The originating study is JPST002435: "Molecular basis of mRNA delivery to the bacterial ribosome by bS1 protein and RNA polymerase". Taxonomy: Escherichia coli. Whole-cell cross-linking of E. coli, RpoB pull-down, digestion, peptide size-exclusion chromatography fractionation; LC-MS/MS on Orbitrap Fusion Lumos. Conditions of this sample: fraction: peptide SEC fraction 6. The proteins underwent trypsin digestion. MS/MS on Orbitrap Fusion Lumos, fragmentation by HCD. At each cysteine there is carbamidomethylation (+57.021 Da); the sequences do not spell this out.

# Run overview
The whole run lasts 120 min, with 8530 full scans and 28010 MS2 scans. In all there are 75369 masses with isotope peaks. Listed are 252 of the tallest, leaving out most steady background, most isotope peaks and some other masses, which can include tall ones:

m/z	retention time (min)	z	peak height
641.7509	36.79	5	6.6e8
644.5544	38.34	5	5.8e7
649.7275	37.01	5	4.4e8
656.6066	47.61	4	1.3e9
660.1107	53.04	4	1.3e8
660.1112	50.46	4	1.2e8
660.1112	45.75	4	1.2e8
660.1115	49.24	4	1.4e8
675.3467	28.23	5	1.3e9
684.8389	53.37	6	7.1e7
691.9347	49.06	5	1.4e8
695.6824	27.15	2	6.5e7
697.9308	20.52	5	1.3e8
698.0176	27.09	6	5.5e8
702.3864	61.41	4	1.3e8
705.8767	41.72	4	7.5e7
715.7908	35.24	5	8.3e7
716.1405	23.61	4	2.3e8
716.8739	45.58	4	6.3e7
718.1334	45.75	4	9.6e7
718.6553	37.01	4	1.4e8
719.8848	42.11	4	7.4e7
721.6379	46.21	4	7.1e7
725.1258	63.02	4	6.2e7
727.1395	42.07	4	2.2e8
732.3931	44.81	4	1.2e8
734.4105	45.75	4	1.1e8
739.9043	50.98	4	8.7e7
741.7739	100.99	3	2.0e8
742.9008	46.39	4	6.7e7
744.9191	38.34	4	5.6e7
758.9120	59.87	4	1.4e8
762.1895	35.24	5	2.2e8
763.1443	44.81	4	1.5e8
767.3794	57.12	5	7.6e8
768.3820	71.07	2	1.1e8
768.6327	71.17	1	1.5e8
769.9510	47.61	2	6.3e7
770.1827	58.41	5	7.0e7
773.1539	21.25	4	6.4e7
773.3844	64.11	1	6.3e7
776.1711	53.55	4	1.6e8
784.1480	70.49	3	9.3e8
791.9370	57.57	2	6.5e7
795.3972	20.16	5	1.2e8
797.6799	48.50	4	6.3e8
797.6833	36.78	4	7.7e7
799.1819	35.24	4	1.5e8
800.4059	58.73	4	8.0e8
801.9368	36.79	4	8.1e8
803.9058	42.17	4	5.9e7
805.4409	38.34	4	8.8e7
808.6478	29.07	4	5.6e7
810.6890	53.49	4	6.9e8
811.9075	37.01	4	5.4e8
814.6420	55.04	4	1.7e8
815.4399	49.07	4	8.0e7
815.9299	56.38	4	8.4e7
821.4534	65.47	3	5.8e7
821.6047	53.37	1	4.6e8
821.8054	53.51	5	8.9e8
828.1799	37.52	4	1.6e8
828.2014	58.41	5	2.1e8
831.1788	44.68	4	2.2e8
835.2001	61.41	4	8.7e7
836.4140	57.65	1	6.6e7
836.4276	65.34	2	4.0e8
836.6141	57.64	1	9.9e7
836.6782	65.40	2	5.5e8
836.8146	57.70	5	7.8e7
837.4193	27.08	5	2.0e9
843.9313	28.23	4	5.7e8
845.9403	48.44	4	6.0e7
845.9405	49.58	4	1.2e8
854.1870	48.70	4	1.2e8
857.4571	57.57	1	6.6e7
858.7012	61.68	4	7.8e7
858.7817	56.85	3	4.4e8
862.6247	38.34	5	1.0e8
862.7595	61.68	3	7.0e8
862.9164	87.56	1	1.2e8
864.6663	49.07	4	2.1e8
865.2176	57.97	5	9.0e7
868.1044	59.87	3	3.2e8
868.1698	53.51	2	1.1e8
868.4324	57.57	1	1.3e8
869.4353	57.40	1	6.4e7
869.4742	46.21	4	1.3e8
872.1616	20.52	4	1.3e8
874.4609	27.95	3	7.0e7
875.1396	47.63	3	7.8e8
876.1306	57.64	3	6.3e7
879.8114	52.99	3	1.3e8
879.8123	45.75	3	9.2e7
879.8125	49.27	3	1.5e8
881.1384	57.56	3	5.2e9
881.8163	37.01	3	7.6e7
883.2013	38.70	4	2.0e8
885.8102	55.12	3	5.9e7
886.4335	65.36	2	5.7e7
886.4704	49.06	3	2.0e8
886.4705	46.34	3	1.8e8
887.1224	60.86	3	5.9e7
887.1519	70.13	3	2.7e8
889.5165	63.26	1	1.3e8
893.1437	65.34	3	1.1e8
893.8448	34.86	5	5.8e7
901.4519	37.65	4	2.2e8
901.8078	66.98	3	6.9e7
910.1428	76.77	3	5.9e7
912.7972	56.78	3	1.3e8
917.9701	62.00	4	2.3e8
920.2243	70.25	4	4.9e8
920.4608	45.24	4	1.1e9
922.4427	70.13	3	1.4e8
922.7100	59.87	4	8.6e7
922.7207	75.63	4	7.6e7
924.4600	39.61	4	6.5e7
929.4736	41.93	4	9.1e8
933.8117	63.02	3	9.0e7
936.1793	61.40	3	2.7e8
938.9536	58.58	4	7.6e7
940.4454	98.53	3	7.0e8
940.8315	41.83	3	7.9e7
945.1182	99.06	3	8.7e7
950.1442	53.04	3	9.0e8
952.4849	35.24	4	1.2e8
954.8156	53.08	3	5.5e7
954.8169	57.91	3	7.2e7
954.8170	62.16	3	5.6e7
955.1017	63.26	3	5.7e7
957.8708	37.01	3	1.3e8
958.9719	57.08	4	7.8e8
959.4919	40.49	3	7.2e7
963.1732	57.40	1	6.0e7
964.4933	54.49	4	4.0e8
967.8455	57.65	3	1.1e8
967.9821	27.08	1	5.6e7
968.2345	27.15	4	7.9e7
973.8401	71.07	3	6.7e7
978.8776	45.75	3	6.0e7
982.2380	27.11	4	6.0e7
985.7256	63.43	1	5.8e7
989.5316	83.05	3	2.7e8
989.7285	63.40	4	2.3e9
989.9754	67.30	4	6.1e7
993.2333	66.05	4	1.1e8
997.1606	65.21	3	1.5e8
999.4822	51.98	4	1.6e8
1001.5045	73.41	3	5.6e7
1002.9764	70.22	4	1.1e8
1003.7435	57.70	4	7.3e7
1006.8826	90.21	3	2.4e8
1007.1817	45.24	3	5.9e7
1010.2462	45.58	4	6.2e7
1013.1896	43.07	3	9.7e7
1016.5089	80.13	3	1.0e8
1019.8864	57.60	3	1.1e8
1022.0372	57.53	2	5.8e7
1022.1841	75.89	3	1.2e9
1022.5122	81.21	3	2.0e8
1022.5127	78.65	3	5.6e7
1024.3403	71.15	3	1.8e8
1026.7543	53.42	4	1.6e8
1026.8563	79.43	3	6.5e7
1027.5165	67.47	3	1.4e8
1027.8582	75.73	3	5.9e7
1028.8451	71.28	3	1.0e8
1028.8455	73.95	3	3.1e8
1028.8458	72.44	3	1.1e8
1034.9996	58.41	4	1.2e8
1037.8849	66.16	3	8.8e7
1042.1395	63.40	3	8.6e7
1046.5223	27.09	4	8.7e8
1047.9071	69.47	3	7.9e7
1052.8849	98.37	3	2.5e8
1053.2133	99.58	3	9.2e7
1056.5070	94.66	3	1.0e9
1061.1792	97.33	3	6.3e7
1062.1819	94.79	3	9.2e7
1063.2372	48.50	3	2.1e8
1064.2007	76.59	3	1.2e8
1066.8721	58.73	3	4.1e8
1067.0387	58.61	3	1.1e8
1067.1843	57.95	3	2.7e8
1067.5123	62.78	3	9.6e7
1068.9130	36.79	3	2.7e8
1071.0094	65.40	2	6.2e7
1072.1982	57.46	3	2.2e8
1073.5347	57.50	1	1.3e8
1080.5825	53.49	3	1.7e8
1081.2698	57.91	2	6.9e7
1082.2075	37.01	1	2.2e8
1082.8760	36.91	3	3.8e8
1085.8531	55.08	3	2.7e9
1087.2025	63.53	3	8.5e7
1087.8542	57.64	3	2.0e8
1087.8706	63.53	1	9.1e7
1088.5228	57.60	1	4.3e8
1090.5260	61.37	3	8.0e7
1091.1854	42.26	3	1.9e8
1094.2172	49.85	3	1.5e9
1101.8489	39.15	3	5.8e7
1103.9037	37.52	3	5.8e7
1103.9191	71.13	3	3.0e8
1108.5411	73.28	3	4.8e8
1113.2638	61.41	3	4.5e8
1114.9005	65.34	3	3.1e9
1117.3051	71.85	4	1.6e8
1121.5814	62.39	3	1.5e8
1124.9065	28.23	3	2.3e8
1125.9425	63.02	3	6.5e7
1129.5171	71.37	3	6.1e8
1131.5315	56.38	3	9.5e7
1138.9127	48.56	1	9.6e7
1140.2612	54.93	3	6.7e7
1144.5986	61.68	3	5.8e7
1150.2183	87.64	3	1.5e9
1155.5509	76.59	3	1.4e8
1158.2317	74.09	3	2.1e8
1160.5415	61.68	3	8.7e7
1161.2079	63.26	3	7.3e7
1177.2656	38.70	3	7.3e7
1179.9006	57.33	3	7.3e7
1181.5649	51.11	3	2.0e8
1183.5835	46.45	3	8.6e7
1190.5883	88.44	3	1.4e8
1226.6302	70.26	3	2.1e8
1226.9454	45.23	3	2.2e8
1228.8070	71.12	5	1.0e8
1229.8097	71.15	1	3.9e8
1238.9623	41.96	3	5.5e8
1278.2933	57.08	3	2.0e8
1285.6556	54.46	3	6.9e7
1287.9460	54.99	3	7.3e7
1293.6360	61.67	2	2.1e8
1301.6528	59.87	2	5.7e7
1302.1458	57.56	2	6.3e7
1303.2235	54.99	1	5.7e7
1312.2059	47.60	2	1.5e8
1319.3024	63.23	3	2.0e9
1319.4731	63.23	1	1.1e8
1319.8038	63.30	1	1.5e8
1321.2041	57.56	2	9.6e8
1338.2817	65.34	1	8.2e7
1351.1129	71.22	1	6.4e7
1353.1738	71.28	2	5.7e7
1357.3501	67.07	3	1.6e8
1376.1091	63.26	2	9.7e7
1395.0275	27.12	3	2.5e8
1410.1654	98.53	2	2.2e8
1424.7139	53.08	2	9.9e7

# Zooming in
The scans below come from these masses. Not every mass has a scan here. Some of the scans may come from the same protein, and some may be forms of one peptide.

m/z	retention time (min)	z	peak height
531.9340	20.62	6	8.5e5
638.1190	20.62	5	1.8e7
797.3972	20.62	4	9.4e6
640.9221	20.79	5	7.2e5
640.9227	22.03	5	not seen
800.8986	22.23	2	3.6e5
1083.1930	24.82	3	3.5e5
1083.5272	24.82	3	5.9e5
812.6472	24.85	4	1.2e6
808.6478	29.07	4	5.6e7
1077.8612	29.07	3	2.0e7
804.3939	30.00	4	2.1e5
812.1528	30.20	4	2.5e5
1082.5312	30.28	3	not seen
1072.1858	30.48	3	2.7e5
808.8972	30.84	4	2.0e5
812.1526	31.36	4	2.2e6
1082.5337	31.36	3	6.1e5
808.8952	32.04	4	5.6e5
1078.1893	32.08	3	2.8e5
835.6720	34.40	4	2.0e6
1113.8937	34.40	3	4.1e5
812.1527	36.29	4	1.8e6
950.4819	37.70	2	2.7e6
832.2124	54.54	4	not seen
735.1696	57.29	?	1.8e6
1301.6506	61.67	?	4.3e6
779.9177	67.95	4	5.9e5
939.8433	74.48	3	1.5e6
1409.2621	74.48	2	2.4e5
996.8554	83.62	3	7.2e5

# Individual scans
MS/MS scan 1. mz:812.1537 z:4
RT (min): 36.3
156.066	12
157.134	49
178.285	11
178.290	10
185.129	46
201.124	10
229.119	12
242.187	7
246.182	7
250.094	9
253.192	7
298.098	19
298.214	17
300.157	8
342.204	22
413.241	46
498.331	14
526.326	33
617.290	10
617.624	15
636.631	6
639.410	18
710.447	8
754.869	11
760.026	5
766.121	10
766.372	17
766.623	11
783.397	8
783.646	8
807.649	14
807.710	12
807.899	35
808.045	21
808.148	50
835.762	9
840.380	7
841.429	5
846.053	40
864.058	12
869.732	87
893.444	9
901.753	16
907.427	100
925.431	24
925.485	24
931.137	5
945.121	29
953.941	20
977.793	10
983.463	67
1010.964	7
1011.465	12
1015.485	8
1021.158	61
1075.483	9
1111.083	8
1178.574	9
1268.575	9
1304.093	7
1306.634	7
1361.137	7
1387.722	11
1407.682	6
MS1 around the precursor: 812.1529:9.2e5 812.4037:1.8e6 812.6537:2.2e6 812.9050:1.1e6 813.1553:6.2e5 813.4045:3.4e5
Putative peptide: ALLDILADE(+14.02)KENGPEDTTQDDDMKQSIVK
Probability: 0.50
Other contenders: ALLDILAD(+14.02)EKENGPEDTTQDDDMKQSIVK (prob. 0.20); ALLDILADEKE(+14.02)NGPEDTTQDDDMKQSIVK (prob. 0.10); ALLDILADEK(+14.02)ENGPEDTTQDDDMKQSIVK (prob. 0.10)
Too few site-determining ions to place the modification firmly.
Source protein: RNA polymerase sigma factor RpoS (rpoS, P13445)
What each peak is, taking the likeliest candidate: 157.13 -> a2; 185.13 -> b2; 201.12 -> SI internal; 229.12 -> LD internal; 246.18 -> y2; 298.21 -> b3; 300.16 -> LAD internal; 342.20 -> LLD internal; 413.24 -> b4; 498.33 -> a5; 526.33 -> b5; 617.29 -> y16^3; 617.62 -> y16^3+i; 639.41 -> b6; 710.45 -> b7; 754.87 -> y13^2; 760.03 -> y20^3; 766.12 -> y27^4; 766.37 -> y27^4+i; 766.62 -> y27^4+2i; 807.65 -> precursor-18^4; 807.71 -> y21^3; 807.90 -> precursor-17^4; 808.05 -> y21^3+i; 808.15 -> precursor-17^4+i; 846.05 -> y22^3; 869.73 -> y23^3; 907.43 -> y24^3; 925.43 -> y16^2; 945.12 -> y25^3; 953.94 -> y17^2; 983.46 -> y26^3; 1010.96 -> y18^2; 1011.47 -> y18^2+i; 1021.16 -> y27^3; 1075.48 -> y19^2; 1178.57 -> y10; 1268.58 -> y22^2; 1304.09 -> y23^2; 1306.63 -> y11; 1407.68 -> y12

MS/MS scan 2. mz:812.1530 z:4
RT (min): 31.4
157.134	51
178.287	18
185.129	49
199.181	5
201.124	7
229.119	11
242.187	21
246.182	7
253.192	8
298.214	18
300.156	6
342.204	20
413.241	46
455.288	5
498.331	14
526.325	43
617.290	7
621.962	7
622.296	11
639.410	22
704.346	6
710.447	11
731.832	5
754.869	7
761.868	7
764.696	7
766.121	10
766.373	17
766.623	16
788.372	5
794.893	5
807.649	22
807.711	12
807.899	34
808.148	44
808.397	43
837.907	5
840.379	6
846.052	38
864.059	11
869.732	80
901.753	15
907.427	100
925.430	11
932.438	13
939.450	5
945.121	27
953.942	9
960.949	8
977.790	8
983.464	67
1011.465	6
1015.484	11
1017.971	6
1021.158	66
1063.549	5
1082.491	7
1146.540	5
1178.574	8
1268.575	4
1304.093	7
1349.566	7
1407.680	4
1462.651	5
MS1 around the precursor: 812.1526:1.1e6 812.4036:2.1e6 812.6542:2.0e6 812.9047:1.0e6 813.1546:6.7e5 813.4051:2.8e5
Putative peptide: no peptide assigned

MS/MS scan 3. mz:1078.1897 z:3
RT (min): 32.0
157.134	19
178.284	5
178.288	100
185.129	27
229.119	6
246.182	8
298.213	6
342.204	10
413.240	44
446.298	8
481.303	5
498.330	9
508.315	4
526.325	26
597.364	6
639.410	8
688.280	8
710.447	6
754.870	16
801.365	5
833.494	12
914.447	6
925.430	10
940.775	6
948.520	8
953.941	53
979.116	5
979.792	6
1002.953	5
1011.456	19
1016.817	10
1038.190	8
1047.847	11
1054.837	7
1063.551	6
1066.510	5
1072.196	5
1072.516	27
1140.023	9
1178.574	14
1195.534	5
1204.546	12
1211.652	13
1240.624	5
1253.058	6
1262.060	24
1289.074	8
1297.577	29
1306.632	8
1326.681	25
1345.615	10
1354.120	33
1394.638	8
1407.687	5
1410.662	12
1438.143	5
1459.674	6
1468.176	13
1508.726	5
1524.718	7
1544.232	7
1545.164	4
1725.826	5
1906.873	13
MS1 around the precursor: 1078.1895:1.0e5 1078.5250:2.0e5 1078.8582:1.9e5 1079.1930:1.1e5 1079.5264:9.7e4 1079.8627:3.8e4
Putative peptide: ALLDILADEKEN(+0.98)GPEDTTQDDDMKQSIVK
Probability: 0.99
Source protein: RNA polymerase sigma factor RpoS (rpoS, P13445)
What each peak is: 157.13 -> a2; 185.13 -> b2; 229.12 -> LD internal; 246.18 -> y2; 298.21 -> b3; 342.20 -> LLD internal; 413.24 -> b4; 446.30 -> y4; 498.33 -> a5; 508.32 -> b5-18; 526.33 -> b5; 639.41 -> b6; 710.45 -> b7; 754.87 -> y13^2; 833.49 -> y7; 925.43 -> y16^2; 948.52 -> y8; 953.94 -> y17^2; 979.12 -> y26^3; 1011.46 -> y18^2; 1016.82 -> y27^3; 1063.55 -> y9; 1072.52 -> precursor-17^3; 1140.02 -> y20^2; 1178.57 -> y10; 1195.53 -> y21-18^2; 1204.55 -> y21^2; 1211.65 -> b11; 1253.06 -> y22-18^2; 1262.06 -> y22^2; 1289.07 -> y23-17^2; 1297.58 -> y23^2; 1306.63 -> y11; 1326.68 -> b12; 1345.62 -> y24-17^2; 1354.12 -> y24^2; 1407.69 -> y12; 1410.66 -> y25^2; 1459.67 -> y26-17^2; 1468.18 -> y26^2; 1508.73 -> y13; 1524.72 -> y27^2; 1906.87 -> y17

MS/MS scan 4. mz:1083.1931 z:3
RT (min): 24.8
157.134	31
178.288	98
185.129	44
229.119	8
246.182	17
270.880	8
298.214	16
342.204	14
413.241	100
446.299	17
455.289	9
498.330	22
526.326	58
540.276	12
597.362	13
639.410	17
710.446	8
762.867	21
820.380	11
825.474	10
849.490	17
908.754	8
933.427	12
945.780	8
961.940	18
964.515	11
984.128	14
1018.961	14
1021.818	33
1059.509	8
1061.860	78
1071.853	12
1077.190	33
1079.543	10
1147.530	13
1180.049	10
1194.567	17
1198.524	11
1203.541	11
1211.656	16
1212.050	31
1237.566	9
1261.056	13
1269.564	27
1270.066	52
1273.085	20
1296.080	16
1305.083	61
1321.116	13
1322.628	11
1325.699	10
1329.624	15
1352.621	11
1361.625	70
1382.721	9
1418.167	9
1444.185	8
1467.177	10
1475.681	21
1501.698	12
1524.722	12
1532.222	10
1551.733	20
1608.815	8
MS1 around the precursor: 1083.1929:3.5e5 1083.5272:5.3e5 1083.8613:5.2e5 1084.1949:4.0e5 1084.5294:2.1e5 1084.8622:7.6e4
Against scan 3, this peptide measures about 15.01 Da heavier. The peaks in common include that scan's b3, b4, b5, b6, b7, b11, y2 and y4. Moved by the same mass, divided by the ion's charge: that scan's y18^2 to 1018.96, y20^2 to 1147.53, y21^2 to 1212.05, y22^2 to 1269.56, y23^2 to 1305.08.
Putative peptide: ALLDILADEKENGPEDTTQDDDM(+15.99)KQSIVK
Probability: 0.99
Source protein: RNA polymerase sigma factor RpoS (rpoS, P13445)
What each peak is: 157.13 -> a2; 185.13 -> b2; 229.12 -> LD internal; 246.18 -> y2; 298.21 -> b3; 342.20 -> LLD internal; 413.24 -> b4; 446.30 -> y4; 455.29 -> LLDI internal; 498.33 -> a5; 526.33 -> b5; 540.28 -> y9^2; 639.41 -> b6; 710.45 -> b7; 762.87 -> y13^2; 820.38 -> y14^2; 825.47 -> b8; 849.49 -> y7; 933.43 -> y16^2; 961.94 -> y17^2; 964.52 -> y8; 984.13 -> y26^3; 1018.96 -> y18^2; 1021.82 -> y27^3; 1059.51 -> y28^3; 1061.86 -> precursor-64^3; 1077.19 -> precursor-18^3; 1079.54 -> y9; 1147.53 -> y20^2; 1180.05 -> y21-64^2; 1194.57 -> y10; 1203.54 -> y21-17^2; 1211.66 -> b11; 1212.05 -> y21^2; 1237.57 -> y22-64^2; 1261.06 -> y22-17^2; 1269.56 -> y22^2; 1270.07 -> y22^2+i; 1273.09 -> y23-64^2; 1296.08 -> y23-18^2; 1305.08 -> y23^2; 1322.63 -> y11; 1325.70 -> b12; 1329.62 -> y24-64^2; 1352.62 -> y24-18^2; 1361.63 -> y24^2; 1382.72 -> b13; 1418.17 -> y25^2; 1467.18 -> y26-17^2; 1475.68 -> y26^2; 1501.70 -> b27^2; 1524.72 -> y13; 1532.22 -> y27^2; 1608.82 -> b15

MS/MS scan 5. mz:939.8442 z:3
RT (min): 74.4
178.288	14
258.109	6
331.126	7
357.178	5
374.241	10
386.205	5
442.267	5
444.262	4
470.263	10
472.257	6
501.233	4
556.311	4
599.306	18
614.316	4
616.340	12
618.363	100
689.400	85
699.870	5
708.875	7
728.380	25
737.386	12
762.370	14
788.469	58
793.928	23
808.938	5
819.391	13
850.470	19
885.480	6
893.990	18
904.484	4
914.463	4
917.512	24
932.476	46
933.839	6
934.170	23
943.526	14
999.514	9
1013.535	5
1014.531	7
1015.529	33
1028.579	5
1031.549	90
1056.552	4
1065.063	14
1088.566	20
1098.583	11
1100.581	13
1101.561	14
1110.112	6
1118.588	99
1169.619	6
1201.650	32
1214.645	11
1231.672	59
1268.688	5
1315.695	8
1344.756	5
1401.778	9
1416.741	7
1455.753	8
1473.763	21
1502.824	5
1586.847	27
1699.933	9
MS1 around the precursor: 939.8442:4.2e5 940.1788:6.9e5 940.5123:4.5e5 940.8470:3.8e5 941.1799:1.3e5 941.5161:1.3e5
Putative peptide: VGEALEYGIVGINTGIISNEVAPFGGIK
Probability: 0.99
Source protein: Succinate-semialdehyde dehydrogenase [NADP(+)] GabD (gabD, P25526)
What each peak is: 258.11 -> GEA internal; 331.13 -> SNE internal; 357.18 -> b4; 374.24 -> y4; 386.21 -> GINT internal; 442.27 -> a5; 470.26 -> b5; 472.26 -> PFGGI internal; 599.31 -> b6; 616.34 -> y12^2; 618.36 -> y6; 689.40 -> y7; 762.37 -> b7; 788.47 -> y8; 808.94 -> y16^2; 819.39 -> b8; 885.48 -> y18-17^2; 893.99 -> y18^2; 904.48 -> a9; 914.46 -> b9-18; 917.51 -> y9; 932.48 -> b9; 933.84 -> precursor-18^3; 934.17 -> precursor-17^3; 943.53 -> y19^2; 1013.54 -> b10-18; 1014.53 -> y10-17; 1028.58 -> y21^2; 1031.55 -> b10; 1088.57 -> b11; 1100.58 -> y11-18; 1101.56 -> y11-17; 1110.11 -> y22^2; 1118.59 -> y11; 1201.65 -> b12; 1214.65 -> y12-17; 1231.67 -> y12; 1315.70 -> b13; 1344.76 -> y13; 1401.78 -> y14; 1416.74 -> b14; 1455.75 -> b15-18; 1473.76 -> b15; 1502.82 -> y15; 1586.85 -> b16; 1699.93 -> b17

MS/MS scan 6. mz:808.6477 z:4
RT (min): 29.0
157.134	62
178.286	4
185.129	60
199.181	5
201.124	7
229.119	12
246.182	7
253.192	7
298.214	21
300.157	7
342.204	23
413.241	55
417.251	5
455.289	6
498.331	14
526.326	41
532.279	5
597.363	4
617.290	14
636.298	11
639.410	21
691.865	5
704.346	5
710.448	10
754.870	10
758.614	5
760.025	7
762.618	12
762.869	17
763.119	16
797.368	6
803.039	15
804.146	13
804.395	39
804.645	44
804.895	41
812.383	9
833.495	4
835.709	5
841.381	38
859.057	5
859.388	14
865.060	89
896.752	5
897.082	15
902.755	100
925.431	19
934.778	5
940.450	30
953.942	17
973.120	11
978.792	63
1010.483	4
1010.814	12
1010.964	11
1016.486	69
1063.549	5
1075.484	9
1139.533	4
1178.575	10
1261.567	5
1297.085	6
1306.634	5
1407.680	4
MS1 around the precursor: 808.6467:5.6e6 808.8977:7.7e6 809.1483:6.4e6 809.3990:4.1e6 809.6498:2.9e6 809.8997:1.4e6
Compared with scan 3, the neutral mass is about 0.99 Da lighter. The peaks in common include that scan's y7, y9, y10, y11, y12, y13^2, y16^2 and y17^2. Moved by the same mass, divided by the ion's charge: that scan's y18^2 to 1010.96, y20^2 to 1139.53, y22^2 to 1261.57, y23^2 to 1297.09, y26^3 to 978.79.
Putative peptide: ALLDILADEKENGPEDTTQDDDMKQSIVK
Probability: 0.99
Source protein: RNA polymerase sigma factor RpoS (rpoS, P13445)
What each peak is: 157.13 -> a2; 185.13 -> b2; 201.12 -> SI internal; 229.12 -> LD internal; 246.18 -> y2; 298.21 -> b3; 300.16 -> LAD internal; 342.20 -> LLD internal; 413.24 -> b4; 417.25 -> y7^2; 455.29 -> LLDI internal; 498.33 -> a5; 526.33 -> b5; 532.28 -> y9^2; 617.29 -> y16^3; 636.30 -> y17^3; 639.41 -> b6; 691.87 -> b13^2; 704.35 -> y12^2; 710.45 -> b7; 754.87 -> y13^2; 760.03 -> y20^3; 762.62 -> y27^4; 762.87 -> y27^4+i; 763.12 -> y27^4+2i; 803.04 -> y21^3; 804.15 -> precursor-18^4; 804.40 -> precursor-17^4; 804.65 -> precursor-17^4+i; 804.90 -> precursor-17^4+2i; 812.38 -> y14^2; 833.50 -> y7; 841.38 -> y22^3; 865.06 -> y23^3; 902.76 -> y24^3; 925.43 -> y16^2; 940.45 -> y25^3; 953.94 -> y17^2; 978.79 -> y26^3; 1010.96 -> y18^2; 1016.49 -> y27^3; 1063.55 -> y9; 1075.48 -> y19^2; 1139.53 -> y20^2; 1178.58 -> y10; 1261.57 -> y22^2; 1297.09 -> y23^2; 1306.63 -> y11; 1407.68 -> y12

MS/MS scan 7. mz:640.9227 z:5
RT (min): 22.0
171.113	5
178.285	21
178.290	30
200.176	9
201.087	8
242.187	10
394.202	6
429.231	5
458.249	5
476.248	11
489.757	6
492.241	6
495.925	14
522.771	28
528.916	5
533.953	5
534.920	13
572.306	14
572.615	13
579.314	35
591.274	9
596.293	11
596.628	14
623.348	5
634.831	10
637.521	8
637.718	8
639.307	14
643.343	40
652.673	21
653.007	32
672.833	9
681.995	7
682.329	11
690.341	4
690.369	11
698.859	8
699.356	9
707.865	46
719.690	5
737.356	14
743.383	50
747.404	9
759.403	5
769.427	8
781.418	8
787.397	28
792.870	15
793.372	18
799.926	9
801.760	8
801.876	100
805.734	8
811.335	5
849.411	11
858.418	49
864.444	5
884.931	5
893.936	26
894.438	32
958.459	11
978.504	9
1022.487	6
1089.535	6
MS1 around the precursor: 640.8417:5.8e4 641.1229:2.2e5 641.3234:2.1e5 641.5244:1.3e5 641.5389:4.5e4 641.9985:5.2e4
Putative peptide: not identified

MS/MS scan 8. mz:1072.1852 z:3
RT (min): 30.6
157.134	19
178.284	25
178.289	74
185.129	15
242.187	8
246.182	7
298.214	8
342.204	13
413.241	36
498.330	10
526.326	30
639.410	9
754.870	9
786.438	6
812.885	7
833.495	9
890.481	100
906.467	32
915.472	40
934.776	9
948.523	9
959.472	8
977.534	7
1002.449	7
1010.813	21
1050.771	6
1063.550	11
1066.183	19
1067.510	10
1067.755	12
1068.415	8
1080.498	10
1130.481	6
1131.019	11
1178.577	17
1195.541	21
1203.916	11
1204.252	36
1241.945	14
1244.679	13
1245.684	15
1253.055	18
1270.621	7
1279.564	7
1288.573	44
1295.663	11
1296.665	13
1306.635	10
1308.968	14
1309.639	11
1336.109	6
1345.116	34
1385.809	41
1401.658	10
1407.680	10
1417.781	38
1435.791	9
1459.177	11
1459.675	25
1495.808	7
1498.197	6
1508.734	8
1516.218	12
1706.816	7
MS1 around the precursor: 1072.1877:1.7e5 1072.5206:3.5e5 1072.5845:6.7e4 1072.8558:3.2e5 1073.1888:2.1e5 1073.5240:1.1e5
Against scan 6, this peptide measures about 17.03 Da lighter. Shared peaks include scan 6's b6, y2, y7, y9, y10, y11, y12 and y13^2. Shifted by that mass, divided by the ion's charge: scan 6's y18^2 to 1002.45, y20^2 to 1131.02, y22^2 to 1253.06, y23^2 to 1288.57, y27^3 to 1010.81.
Putative peptide: ALLDILADEKEN(-17.03)GPEDTTQDDDMKQSIVK
Probability: 0.70
Source protein: RNA polymerase sigma factor RpoS (rpoS, P13445), if the peptide is right
What each peak is: 157.13 -> a2; 185.13 -> b2; 246.18 -> y2; 298.21 -> b3; 342.20 -> LLD internal; 413.24 -> b4; 498.33 -> a5; 526.33 -> b5; 639.41 -> b6; 754.87 -> y13^2; 833.50 -> y7; 948.52 -> y8; 1002.45 -> y18^2; 1010.81 -> y27^3; 1063.55 -> y9; 1066.18 -> precursor-18^3; 1131.02 -> y20^2; 1178.58 -> y10; 1195.54 -> y21^2; 1253.06 -> y22^2; 1279.56 -> y23-18^2; 1288.57 -> y23^2; 1306.64 -> y11; 1336.11 -> y24-18^2; 1345.12 -> y24^2; 1401.66 -> y25^2; 1407.68 -> y12; 1459.18 -> y26^2; 1459.68 -> y26^2+i; 1508.73 -> y13; 1706.82 -> b16

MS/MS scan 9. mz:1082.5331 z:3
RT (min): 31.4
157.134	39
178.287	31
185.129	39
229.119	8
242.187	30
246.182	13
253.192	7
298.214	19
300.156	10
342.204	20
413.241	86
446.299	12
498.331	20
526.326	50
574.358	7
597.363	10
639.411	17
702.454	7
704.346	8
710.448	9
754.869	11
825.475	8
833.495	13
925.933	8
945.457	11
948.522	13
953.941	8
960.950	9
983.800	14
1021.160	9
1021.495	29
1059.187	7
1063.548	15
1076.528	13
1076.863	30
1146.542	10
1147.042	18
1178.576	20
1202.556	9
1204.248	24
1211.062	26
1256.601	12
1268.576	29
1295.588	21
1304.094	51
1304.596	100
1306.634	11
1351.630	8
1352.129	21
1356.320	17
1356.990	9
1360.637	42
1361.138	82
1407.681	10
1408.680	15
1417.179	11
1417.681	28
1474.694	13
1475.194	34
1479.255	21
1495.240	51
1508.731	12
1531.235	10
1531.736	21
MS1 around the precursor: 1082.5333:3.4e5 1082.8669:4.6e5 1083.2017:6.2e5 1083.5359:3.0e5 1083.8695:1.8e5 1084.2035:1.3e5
Putative peptide: ALLDILADEKENGPE(+14.02)DTTQDDDMKQSIVK
Probability: 0.30
Other contenders: ALLDILADEKE(+14.02)NGPEDTTQDDDMKQSIVK (prob. 0.30); ALLDILADEKENGPED(+14.02)TTQDDDMKQSIVK (prob. 0.15); ALLDILADEK(+14.02)ENGPEDTTQDDDMKQSIVK (prob. 0.05)
Too few site-determining ions to place the modification firmly.
Source protein: RNA polymerase sigma factor RpoS (rpoS, P13445)
What each peak is, taking the likeliest candidate: 157.13 -> a2; 185.13 -> b2; 229.12 -> LD internal; 246.18 -> y2; 298.21 -> b3; 300.16 -> LAD internal; 342.20 -> LLD internal; 413.24 -> b4; 446.30 -> y4; 498.33 -> a5; 526.33 -> b5; 574.36 -> y5; 639.41 -> b6; 702.45 -> y6; 704.35 -> y12^2; 710.45 -> b7; 754.87 -> y13^2; 825.48 -> b8; 833.50 -> y7; 948.52 -> y8; 960.95 -> y17^2; 1021.16 -> y27^3; 1021.50 -> y27^3+i; 1063.55 -> y9; 1076.53 -> precursor-18^3; 1076.86 -> precursor-17^3; 1146.54 -> y20^2; 1147.04 -> y20^2+i; 1178.58 -> y10; 1202.56 -> y21-17^2; 1211.06 -> y21^2; 1268.58 -> y22^2; 1295.59 -> y23-17^2; 1304.09 -> y23^2; 1304.60 -> y23^2+i; 1306.63 -> y11; 1351.63 -> y24-18^2; 1352.13 -> y24-17^2; 1360.64 -> y24^2; 1361.14 -> y24^2+i; 1407.68 -> y12; 1408.68 -> y12+i; 1417.18 -> y25^2; 1417.68 -> y25^2+i; 1474.69 -> y26^2; 1475.19 -> y26^2+i; 1508.73 -> y13; 1531.24 -> y27^2; 1531.74 -> y27^2+i

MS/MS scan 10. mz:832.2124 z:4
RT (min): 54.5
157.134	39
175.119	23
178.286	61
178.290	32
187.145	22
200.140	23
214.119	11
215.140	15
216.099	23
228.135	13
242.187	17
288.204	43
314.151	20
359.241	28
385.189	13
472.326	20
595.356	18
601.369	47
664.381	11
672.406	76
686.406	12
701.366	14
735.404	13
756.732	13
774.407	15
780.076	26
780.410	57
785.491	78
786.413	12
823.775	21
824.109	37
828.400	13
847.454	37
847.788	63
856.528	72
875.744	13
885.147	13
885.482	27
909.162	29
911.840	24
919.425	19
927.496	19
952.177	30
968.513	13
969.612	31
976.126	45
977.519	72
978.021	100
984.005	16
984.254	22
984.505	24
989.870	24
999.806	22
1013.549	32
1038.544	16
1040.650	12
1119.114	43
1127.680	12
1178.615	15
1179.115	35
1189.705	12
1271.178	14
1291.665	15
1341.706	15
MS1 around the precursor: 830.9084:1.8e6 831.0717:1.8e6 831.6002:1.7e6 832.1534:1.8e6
Putative peptide: KAGPALAAGCTMVLKPASQTPFSALALAELAIR as its M+1 isotope
Probability: 0.90
Source protein: Succinate-semialdehyde dehydrogenase [NADP(+)] GabD (gabD, P25526)
What each peak is: 175.12 -> y1; 200.14 -> b2; 288.20 -> y2; 359.24 -> y3; 472.33 -> y4; 601.37 -> y5; 672.41 -> y6; 686.41 -> y13^2; 735.40 -> b15^2; 785.49 -> y7; 823.78 -> b25^3; 824.11 -> b25^3+i; 847.45 -> b26^3; 847.79 -> b26^3+i; 856.53 -> y8; 885.15 -> b27^3; 885.48 -> b27^3+i; 968.51 -> b20-18^2; 969.61 -> y9; 977.52 -> b20^2; 978.02 -> b20^2+i; 1040.65 -> y10; 1127.68 -> y11; 1178.62 -> b24^2; 1179.12 -> b24^2+i; 1341.71 -> b14

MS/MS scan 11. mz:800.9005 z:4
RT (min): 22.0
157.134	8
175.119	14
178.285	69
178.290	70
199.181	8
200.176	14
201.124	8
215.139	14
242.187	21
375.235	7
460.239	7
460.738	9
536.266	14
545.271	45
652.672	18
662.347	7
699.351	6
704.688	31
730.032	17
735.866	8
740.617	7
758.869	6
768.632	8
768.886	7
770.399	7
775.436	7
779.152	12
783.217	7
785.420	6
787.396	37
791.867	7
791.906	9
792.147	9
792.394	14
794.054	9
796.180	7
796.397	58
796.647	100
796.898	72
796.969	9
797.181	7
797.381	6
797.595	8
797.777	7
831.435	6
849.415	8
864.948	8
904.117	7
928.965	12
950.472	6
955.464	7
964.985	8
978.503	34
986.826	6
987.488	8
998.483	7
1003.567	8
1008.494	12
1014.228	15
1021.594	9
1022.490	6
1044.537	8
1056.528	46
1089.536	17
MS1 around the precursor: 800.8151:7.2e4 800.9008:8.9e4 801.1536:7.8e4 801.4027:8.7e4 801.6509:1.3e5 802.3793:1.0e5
Putative peptide: not identified

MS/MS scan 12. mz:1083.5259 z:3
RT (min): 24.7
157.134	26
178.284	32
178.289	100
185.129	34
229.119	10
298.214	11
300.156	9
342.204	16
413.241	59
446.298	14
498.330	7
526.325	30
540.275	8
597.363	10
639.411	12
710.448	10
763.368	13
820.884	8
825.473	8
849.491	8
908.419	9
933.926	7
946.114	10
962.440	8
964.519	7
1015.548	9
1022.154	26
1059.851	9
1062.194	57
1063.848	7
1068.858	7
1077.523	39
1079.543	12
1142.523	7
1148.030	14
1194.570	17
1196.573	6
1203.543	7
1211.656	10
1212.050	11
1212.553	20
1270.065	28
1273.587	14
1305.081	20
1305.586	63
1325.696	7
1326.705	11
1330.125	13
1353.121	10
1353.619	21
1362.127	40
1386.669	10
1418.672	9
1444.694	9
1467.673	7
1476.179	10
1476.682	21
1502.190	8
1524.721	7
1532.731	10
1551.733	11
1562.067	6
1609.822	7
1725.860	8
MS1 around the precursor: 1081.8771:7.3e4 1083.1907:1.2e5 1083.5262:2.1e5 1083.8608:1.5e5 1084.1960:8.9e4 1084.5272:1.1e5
Relative to scan 4, the neutral mass is about 1.00 Da heavier. The peaks in common include scan 4's b11, b12, y4, y7, y8, y9, y9^2 and y10. Moved by the same mass, divided by the ion's charge: that scan's b27^2 to 1502.19, y13^2 to 763.37, y14^2 to 820.88, y16^2 to 933.93, y17^2 to 962.44.
Putative peptide: ALLDILADEKENGPEDTTQ(+0.98)DDDM(+15.99)KQSIVK
Probability: 0.80
Other contenders: ALLDILADEKEN(+0.98)GPEDTTQDDDM(+15.99)KQSIVK (prob. 0.10)
Too few site-determining ions to place the modification firmly.
Source protein: RNA polymerase sigma factor RpoS (rpoS, P13445)
What each peak is, taking the likeliest candidate: 157.13 -> a2; 185.13 -> b2; 229.12 -> LD internal; 298.21 -> b3; 300.16 -> LAD internal; 342.20 -> LLD internal; 413.24 -> b4; 446.30 -> y4; 498.33 -> a5; 526.33 -> b5; 540.28 -> y9^2; 639.41 -> b6; 710.45 -> b7; 763.37 -> y13^2; 820.88 -> y14^2; 825.47 -> b8; 849.49 -> y7; 933.93 -> y16^2; 962.44 -> y17^2; 964.52 -> y8; 1015.55 -> y9-64; 1022.15 -> y27^3; 1059.85 -> y28^3; 1062.19 -> precursor-64^3; 1077.52 -> precursor-18^3; 1079.54 -> y9; 1148.03 -> y20^2; 1194.57 -> y10; 1203.54 -> y21-18^2; 1211.66 -> b11; 1212.55 -> y21^2; 1270.07 -> y22^2; 1273.59 -> y23-64^2; 1305.59 -> y23^2; 1325.70 -> b12; 1330.13 -> y24-64^2; 1353.12 -> y24-18^2; 1353.62 -> y24-17^2; 1362.13 -> y24^2; 1386.67 -> y25-64^2; 1418.67 -> y25^2; 1467.67 -> y26-17^2; 1476.18 -> y26^2; 1476.68 -> y26^2+i; 1502.19 -> b27^2; 1532.73 -> y27^2; 1551.73 -> b28^2

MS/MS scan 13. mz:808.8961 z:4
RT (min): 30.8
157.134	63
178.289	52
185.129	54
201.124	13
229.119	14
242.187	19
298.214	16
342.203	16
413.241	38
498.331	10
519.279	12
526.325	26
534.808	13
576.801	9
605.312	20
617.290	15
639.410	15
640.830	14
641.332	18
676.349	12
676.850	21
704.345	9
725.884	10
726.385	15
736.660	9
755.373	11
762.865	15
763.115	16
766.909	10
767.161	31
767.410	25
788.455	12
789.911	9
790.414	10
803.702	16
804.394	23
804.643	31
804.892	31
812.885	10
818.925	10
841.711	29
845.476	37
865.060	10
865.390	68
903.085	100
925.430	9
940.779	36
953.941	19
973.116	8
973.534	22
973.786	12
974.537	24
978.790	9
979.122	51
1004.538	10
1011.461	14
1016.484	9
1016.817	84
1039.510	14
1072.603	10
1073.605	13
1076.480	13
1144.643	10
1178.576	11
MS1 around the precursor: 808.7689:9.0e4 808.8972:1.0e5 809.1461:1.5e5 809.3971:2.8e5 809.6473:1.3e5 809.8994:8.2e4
Same neutral mass as scan 3, in a different charge state. Recurring here: scan 3's b5, b6, y10, y16^2, y17^2, y18^2, y26^3 and y27^3.
Putative peptide: ALLDILADEKEN(+0.98)GPEDTTQDDDMKQSIVK
Probability: 0.80
Other contenders: ALLDILADEKENGPEDTTQDDDMKQSIVK as its M+1 isotope (prob. 0.05)
The extra dalton could be deamidation or an isotope peak.
Source protein: RNA polymerase sigma factor RpoS (rpoS, P13445)
What each peak is, taking the likeliest candidate: 157.13 -> a2; 185.13 -> b2; 201.12 -> SI internal; 229.12 -> LD internal; 298.21 -> b3; 342.20 -> LLD internal; 413.24 -> b4; 498.33 -> a5; 526.33 -> b5; 617.29 -> y16^3; 639.41 -> b6; 704.35 -> y12^2; 762.87 -> y27^4; 763.12 -> y27^4+i; 804.39 -> precursor-18^4; 804.64 -> precursor-17^4; 804.89 -> precursor-17^4+i; 841.71 -> y22^3; 865.39 -> y23^3; 903.09 -> y24^3; 925.43 -> y16^2; 940.78 -> y25^3; 953.94 -> y17^2; 979.12 -> y26^3; 1011.46 -> y18^2; 1016.82 -> y27^3; 1178.58 -> y10

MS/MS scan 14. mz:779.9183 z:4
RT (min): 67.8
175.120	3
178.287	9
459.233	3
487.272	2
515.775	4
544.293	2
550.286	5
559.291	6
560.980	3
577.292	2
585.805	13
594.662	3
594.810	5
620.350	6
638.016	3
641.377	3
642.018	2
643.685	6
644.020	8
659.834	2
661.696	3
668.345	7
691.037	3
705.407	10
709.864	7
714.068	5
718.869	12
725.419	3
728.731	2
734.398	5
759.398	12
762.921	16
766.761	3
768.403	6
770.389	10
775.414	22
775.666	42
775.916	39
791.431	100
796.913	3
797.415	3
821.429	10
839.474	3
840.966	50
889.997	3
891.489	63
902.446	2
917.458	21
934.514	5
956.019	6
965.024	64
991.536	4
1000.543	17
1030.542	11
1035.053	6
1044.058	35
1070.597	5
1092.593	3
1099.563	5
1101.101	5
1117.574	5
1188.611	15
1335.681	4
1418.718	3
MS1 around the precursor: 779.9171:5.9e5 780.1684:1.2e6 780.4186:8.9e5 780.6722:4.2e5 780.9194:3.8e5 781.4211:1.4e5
Putative peptide: KLNMGPEFLSAFTVGDQLLWGAAEPLRR
Probability: 0.99
Source protein: Aspartate-semialdehyde dehydrogenase (asd, P0A9R0)
What each peak is: 175.12 -> y1; 459.23 -> b8^2; 487.27 -> b4; 515.78 -> b9^2; 544.29 -> b5; 550.29 -> b10-18^2; 559.29 -> b10^2; 560.98 -> y15^3; 585.81 -> b11-18^2; 594.66 -> y16^3; 594.81 -> b11^2; 641.38 -> y11^2; 643.69 -> y17^3; 644.02 -> y17^3+i; 659.83 -> b12-17^2; 668.35 -> b12^2; 705.41 -> y12^2; 709.86 -> b13-18^2; 718.87 -> b13^2; 759.40 -> b14-18^2; 762.92 -> y13^2; 768.40 -> b14^2; 770.39 -> b7; 775.41 -> precursor-18^4; 775.67 -> precursor-17^4; 775.92 -> precursor-17^4+i; 791.43 -> y14^2; 796.91 -> b15^2; 797.42 -> b15^2+i; 840.97 -> y15^2; 891.49 -> y16^2; 917.46 -> b8; 956.02 -> y17-18^2; 965.02 -> y17^2; 991.54 -> y18-18^2; 1000.54 -> y18^2; 1030.54 -> b9; 1035.05 -> y19-18^2; 1044.06 -> y19^2; 1099.56 -> b10-18; 1117.57 -> b10; 1188.61 -> b11; 1335.68 -> b12; 1418.72 -> b13-18

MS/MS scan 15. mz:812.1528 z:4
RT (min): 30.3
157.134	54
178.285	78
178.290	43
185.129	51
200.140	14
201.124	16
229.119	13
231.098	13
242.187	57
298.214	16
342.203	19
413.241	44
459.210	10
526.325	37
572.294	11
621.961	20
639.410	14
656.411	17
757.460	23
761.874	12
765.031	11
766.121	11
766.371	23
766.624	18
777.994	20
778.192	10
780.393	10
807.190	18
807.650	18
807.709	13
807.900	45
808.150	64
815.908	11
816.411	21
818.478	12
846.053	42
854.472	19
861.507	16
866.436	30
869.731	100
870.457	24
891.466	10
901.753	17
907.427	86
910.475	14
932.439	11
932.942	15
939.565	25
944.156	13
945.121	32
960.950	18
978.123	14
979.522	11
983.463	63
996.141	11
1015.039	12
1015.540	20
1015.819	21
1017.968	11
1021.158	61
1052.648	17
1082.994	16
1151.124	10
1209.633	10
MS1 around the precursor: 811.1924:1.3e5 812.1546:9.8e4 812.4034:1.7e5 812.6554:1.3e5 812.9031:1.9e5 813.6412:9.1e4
Putative peptide: unknown

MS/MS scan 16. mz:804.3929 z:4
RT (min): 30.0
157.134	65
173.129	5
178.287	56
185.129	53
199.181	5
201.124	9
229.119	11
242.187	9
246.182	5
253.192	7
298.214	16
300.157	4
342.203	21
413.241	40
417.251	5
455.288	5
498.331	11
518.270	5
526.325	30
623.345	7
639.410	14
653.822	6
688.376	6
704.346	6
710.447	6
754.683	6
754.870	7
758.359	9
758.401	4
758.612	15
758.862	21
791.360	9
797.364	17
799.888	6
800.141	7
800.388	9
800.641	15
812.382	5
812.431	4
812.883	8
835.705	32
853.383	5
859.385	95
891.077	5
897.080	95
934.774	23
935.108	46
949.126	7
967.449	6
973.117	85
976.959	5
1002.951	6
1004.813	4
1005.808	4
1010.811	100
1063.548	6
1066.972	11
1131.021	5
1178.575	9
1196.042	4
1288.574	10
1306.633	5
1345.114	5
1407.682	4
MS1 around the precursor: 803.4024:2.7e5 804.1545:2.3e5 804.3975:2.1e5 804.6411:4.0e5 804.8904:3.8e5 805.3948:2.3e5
Compared with scan 6, this peptide measures about 17.02 Da lighter. Shared peaks include scan 6's y7^2, y9, y10, y11, y12, y12^2, y13^2 and y14^2. Moved by the same mass, divided by the ion's charge: that scan's y19^2 to 1066.97, y20^2 to 1131.02, y21^3 to 797.36, y22^3 to 835.71, y23^2 to 1288.57.
Putative peptide: ALLDILADEKEN(-17.03)GPEDTTQDDDMKQSIVK
Probability: 0.70
Source protein: RNA polymerase sigma factor RpoS (rpoS, P13445), if the peptide is right
What each peak is: 157.13 -> a2; 173.13 -> SI-28 internal; 185.13 -> b2; 201.12 -> SI internal; 229.12 -> LD internal; 246.18 -> y2; 298.21 -> b3; 300.16 -> LAD internal; 342.20 -> LLD internal; 413.24 -> b4; 417.25 -> y7^2; 455.29 -> LLDI internal; 498.33 -> a5; 526.33 -> b5; 639.41 -> b6; 653.82 -> y11^2; 704.35 -> y12^2; 710.45 -> b7; 754.87 -> y13^2; 758.36 -> y27^4; 758.61 -> y27^4+i; 758.86 -> y27^4+2i; 797.36 -> y21^3; 799.89 -> precursor-18^4; 800.14 -> precursor-17^4; 800.39 -> precursor-17^4+i; 800.64 -> precursor-17^4+2i; 812.38 -> y14^2; 812.88 -> y14^2+i; 835.71 -> y22^3; 859.39 -> y23^3; 897.08 -> y24^3; 934.77 -> y25^3; 935.11 -> y25^3+i; 973.12 -> y26^3; 1010.81 -> y27^3; 1063.55 -> y9; 1066.97 -> y19^2; 1131.02 -> y20^2; 1178.58 -> y10; 1288.57 -> y23^2; 1306.63 -> y11; 1345.11 -> y24^2; 1407.68 -> y12

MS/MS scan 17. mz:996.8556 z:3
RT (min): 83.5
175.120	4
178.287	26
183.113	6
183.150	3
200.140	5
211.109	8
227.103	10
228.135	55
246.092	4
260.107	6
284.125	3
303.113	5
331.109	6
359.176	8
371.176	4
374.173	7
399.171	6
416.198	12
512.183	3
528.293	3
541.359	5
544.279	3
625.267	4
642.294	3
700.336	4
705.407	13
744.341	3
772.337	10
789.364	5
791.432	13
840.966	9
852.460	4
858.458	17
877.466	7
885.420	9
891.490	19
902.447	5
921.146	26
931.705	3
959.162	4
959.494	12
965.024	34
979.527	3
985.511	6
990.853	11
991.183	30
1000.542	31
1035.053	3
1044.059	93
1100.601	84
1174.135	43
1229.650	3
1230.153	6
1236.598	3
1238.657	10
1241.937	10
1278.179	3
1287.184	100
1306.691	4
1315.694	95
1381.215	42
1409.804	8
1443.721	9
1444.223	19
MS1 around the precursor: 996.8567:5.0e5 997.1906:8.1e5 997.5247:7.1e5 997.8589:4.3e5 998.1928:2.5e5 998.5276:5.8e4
Relative to scan 14, the neutral mass is about 128.10 Da lighter. The peaks in common include that scan's y1, y12^2, y14^2, y15^2, y16^2, y17^2, y18^2 and y19^2. Shifted by that mass: that scan's b4 to 359.18 (b3 here), b5 to 416.20 (b4 here), b7 to 642.29 (b6 here), b8 to 789.36 (b7 here), b9 to 902.45 (b8 here).
Putative peptide: LNMGPEFLSAFTVGDQLLWGAAEPLRR
Probability: 0.99
Source protein: Aspartate-semialdehyde dehydrogenase (asd, P0A9R0)
What each peak is: 175.12 -> y1; 200.14 -> a2; 211.11 -> b2-17; 227.10 -> PE internal; 228.14 -> b2; 246.09 -> NM internal; 284.13 -> GPE internal; 303.11 -> NMG internal; 359.18 -> b3; 374.17 -> PEF internal; 399.17 -> b4-17; 416.20 -> b4; 528.29 -> y9^2; 541.36 -> y4; 625.27 -> b6-17; 642.29 -> b6; 705.41 -> y12^2; 772.34 -> b7-17; 789.36 -> b7; 791.43 -> y14^2; 840.97 -> y15^2; 877.47 -> y24^3; 885.42 -> b8-17; 891.49 -> y16^2; 902.45 -> b8; 921.15 -> y25^3; 959.16 -> y26^3; 959.49 -> y26^3+i; 965.02 -> y17^2; 990.85 -> precursor-18^3; 991.18 -> precursor-17^3; 1000.54 -> y18^2; 1035.05 -> y19-18^2; 1044.06 -> y19^2; 1100.60 -> y20^2; 1174.14 -> y21^2; 1229.65 -> y22-18^2; 1230.15 -> y22-17^2; 1238.66 -> y22^2; 1278.18 -> y23-18^2; 1287.18 -> y23^2; 1306.69 -> y24-18^2; 1315.69 -> y24^2; 1381.22 -> y25^2; 1409.80 -> y12

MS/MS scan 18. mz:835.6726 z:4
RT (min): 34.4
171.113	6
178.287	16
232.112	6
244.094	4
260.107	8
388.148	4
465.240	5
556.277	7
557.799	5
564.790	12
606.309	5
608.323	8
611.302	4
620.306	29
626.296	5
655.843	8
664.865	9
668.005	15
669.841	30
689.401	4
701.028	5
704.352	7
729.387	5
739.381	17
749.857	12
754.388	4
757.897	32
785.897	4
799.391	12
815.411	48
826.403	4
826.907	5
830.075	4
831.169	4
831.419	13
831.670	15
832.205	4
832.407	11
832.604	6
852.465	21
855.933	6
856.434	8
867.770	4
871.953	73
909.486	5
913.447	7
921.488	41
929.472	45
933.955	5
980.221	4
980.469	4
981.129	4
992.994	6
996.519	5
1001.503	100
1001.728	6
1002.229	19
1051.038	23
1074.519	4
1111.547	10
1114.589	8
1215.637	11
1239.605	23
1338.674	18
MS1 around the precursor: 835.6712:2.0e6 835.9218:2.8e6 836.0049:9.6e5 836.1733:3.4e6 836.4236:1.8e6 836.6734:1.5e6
Putative peptide: YPDHLIIGSDQVCVLDGEITGKPLTEENAR
Probability: 0.98
Source protein: 7-methyl-GTP pyrophosphatase (yceF, P58626)
What each peak is: 171.11 -> IG internal; 232.11 -> VC-28 internal; 244.09 -> DQ internal; 260.11 -> VC internal; 388.15 -> GSDQ internal; 465.24 -> y8^2; 556.28 -> b10^2; 557.80 -> y10^2; 608.32 -> y11^2; 611.30 -> b11-18^2; 620.31 -> b11^2; 626.30 -> b5; 664.87 -> y12^2; 668.01 -> y18^3; 669.84 -> b12^2; 689.40 -> PDHLII internal; 701.03 -> y19^3; 729.39 -> y13^2; 739.38 -> b6; 749.86 -> b13^2; 757.90 -> y14^2; 799.39 -> b14^2; 815.41 -> y15^2; 830.08 -> y23^3; 831.17 -> precursor-18^4; 831.42 -> precursor-17^4; 831.67 -> precursor-17^4+i; 852.47 -> b7; 855.93 -> b15^2; 856.43 -> b15^2+i; 867.77 -> y24^3; 871.95 -> y16^2; 909.49 -> b8; 913.45 -> b16^2; 921.49 -> y17^2; 929.47 -> y8; 992.99 -> y18-17^2; 996.52 -> b9; 1001.50 -> y18^2; 1051.04 -> y19^2; 1111.55 -> b10; 1114.59 -> y10; 1215.64 -> y11; 1239.61 -> b11; 1338.67 -> b12

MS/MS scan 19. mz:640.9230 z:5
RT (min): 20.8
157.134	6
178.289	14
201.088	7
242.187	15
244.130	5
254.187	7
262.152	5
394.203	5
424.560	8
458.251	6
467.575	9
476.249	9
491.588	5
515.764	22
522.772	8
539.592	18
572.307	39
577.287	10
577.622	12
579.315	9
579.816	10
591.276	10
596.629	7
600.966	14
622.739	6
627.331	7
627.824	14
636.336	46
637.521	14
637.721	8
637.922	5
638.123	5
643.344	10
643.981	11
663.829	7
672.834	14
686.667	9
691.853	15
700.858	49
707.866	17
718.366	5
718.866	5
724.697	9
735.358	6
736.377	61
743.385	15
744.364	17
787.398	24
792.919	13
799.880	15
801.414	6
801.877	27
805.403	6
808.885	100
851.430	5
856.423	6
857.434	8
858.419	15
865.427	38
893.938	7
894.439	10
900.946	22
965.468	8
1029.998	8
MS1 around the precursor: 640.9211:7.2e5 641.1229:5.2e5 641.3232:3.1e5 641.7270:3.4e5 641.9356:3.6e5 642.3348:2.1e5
Putative peptide: ELSHKLDHEPSAE(+14.02)EIAEQLDKPVDDVSR
Probability: 0.25
Source protein: RNA polymerase sigma factor RpoS (rpoS, P13445), if the peptide is right
What each peak is: 201.09 -> AE internal; 242.19 -> KL internal; 244.13 -> DK internal; 262.15 -> y2; 394.20 -> y7^2; 424.56 -> y11^3; 458.25 -> y8^2; 467.58 -> y12^3; 476.25 -> y4; 515.76 -> y9^2; 539.59 -> b14^3; 572.31 -> y10^2; 577.29 -> b15^3; 577.62 -> b15^3+i; 591.28 -> y5; 600.97 -> b16^3; 627.33 -> y11-18^2; 627.82 -> y11-17^2; 636.34 -> y11^2; 637.52 -> precursor-17^5; 637.72 -> precursor-17^5+i; 637.92 -> precursor-17^5+2i; 638.12 -> precursor-17^5+3i; 643.98 -> b17^3; 663.83 -> b12-18^2; 672.83 -> b12^2; 686.67 -> b18^3; 691.85 -> y12-18^2; 700.86 -> y12^2; 735.36 -> b13-18^2; 736.38 -> y13^2; 744.36 -> b13^2; 787.40 -> y7; 792.92 -> y14^2; 799.88 -> b14-18^2; 805.40 -> b21^3; 808.89 -> b14^2; 856.42 -> b15-18^2; 857.43 -> y15^2; 865.43 -> b15^2; 900.95 -> b16^2; 965.47 -> b17^2

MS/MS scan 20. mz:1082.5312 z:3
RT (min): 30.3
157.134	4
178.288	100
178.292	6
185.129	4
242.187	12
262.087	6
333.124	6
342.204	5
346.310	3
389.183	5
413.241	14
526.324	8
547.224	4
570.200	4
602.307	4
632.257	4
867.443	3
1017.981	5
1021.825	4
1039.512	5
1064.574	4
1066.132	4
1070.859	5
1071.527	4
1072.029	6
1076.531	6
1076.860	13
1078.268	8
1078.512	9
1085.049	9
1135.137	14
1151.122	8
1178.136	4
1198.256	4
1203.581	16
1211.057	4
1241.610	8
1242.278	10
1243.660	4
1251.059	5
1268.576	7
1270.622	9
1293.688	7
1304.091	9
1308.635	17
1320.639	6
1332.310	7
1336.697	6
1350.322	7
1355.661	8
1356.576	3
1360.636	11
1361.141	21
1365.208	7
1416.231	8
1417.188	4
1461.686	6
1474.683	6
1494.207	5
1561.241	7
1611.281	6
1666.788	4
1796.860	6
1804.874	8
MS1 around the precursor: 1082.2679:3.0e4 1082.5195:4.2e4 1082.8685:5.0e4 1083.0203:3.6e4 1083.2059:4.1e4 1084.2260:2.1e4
Putative peptide: none found

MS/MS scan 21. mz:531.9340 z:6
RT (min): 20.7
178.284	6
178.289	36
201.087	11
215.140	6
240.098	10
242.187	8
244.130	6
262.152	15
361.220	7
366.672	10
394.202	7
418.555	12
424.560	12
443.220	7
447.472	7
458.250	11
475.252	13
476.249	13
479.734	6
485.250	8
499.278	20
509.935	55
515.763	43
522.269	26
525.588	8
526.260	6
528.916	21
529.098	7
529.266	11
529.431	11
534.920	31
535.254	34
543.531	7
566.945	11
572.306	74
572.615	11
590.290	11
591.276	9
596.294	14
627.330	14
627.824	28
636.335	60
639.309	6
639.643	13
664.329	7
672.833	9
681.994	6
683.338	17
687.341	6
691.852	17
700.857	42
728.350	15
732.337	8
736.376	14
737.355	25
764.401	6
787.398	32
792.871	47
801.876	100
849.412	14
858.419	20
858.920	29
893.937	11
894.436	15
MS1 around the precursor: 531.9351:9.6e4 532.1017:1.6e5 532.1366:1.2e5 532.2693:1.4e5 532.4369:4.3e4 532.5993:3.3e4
Putative peptide: ELSHKLDHEPSAEEIAEQLDKPVDDVSR
Probability: 0.99
Source protein: RNA polymerase sigma factor RpoS (rpoS, P13445)
What each peak is: 201.09 -> AE internal; 215.14 -> a2; 242.19 -> KL internal; 244.13 -> DK internal; 262.15 -> y2; 361.22 -> y3; 394.20 -> y7^2; 424.56 -> y11^3; 458.25 -> y8^2; 476.25 -> y4; 515.76 -> y9^2; 529.10 -> precursor-17^6; 529.27 -> precursor-17^6+i; 529.43 -> precursor-17^6+2i; 534.92 -> b14^3; 535.25 -> b14^3+i; 572.31 -> y10^2; 572.62 -> b15^3; 591.28 -> y5; 596.29 -> b16^3; 627.33 -> y11-18^2; 627.82 -> y11-17^2; 636.34 -> y11^2; 639.31 -> b17^3; 639.64 -> b17^3+i; 672.83 -> b12^2; 681.99 -> b18^3; 691.85 -> y12-18^2; 700.86 -> y12^2; 728.35 -> b13-18^2; 736.38 -> y13^2; 737.36 -> b13^2; 787.40 -> y7; 792.87 -> b14-18^2; 801.88 -> b14^2; 849.41 -> b15-18^2; 858.42 -> b15^2; 858.92 -> b15^2+i; 893.94 -> b16^2; 894.44 -> b16^2+i

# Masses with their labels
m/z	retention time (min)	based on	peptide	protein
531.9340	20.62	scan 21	ELSHKLDHEPSAEEIAEQLDKPVDDVSR	rpoS
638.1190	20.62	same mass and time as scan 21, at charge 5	ELSHKLDHEPSAEEIAEQLDKPVDDVSR	rpoS
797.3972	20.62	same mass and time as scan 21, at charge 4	ELSHKLDHEPSAEEIAEQLDKPVDDVSR	rpoS
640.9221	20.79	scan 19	ELSHKLDHEPSAE(+14.02)EIAEQLDKPVDDVSR (only a guess)	rpoS, if the peptide is right
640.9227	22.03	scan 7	unknown	-
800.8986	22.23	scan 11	unknown	-
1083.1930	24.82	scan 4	ALLDILADEKENGPEDTTQDDDM(+15.99)KQSIVK	rpoS
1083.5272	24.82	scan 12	ALLDILADEKENGPEDTTQ(+0.98)DDDM(+15.99)KQSIVK (site uncertain)	rpoS
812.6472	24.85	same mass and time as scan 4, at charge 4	ALLDILADEKENGPEDTTQDDDM(+15.99)KQSIVK	rpoS
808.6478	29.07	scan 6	ALLDILADEKENGPEDTTQDDDMKQSIVK	rpoS
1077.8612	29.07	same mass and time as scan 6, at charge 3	ALLDILADEKENGPEDTTQDDDMKQSIVK	rpoS
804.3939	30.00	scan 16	ALLDILADEKEN(-17.03)GPEDTTQDDDMKQSIVK (uncertain)	rpoS, if the peptide is right
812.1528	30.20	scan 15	unknown	-
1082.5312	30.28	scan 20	unknown	-
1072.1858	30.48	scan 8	ALLDILADEKEN(-17.03)GPEDTTQDDDMKQSIVK (uncertain)	rpoS, if the peptide is right
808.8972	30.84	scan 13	ALLDILADEKEN(+0.98)GPEDTTQDDDMKQSIVK (uncertain)	rpoS
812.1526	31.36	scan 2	unknown	-
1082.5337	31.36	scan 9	ALLDILADEKENGPE(+14.02)DTTQDDDMKQSIVK (site uncertain)	rpoS
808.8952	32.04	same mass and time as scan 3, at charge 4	ALLDILADEKEN(+0.98)GPEDTTQDDDMKQSIVK	rpoS
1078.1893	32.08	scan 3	ALLDILADEKEN(+0.98)GPEDTTQDDDMKQSIVK	rpoS
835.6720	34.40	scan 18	YPDHLIIGSDQVCVLDGEITGKPLTEENAR	yceF
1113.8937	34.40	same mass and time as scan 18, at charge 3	YPDHLIIGSDQVCVLDGEITGKPLTEENAR	yceF
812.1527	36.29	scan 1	ALLDILADE(+14.02)KENGPEDTTQDDDMKQSIVK (site uncertain)	rpoS
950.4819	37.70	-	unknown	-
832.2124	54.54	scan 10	KAGPALAAGCTMVLKPASQTPFSALALAELAIR as its M+1 isotope	gabD
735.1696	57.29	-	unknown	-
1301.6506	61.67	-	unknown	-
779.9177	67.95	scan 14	KLNMGPEFLSAFTVGDQLLWGAAEPLRR	asd
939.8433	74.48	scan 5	VGEALEYGIVGINTGIISNEVAPFGGIK	gabD
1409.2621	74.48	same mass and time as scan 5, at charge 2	VGEALEYGIVGINTGIISNEVAPFGGIK	gabD
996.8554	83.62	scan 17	LNMGPEFLSAFTVGDQLLWGAAEPLRR	asd

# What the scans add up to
- Scans 1, 3, 4, 6, 9, 12, 13 and 21: 2 peptides of RNA polymerase sigma factor RpoS (rpoS, P13445). These scans cover residues 184-211 and 233-261 of its 330 residues. Scans 8, 16 and 19 may belong here too.
- Scans 5 and 10: 2 peptides of Succinate-semialdehyde dehydrogenase [NADP(+)] GabD (gabD, P25526). These scans cover residues 166-198 and 429-456 of its 482 residues.
- Scans 14 and 17: 2 peptides of Aspartate-semialdehyde dehydrogenase (asd, P0A9R0). These scans cover residues 334-361 of its 367 residues.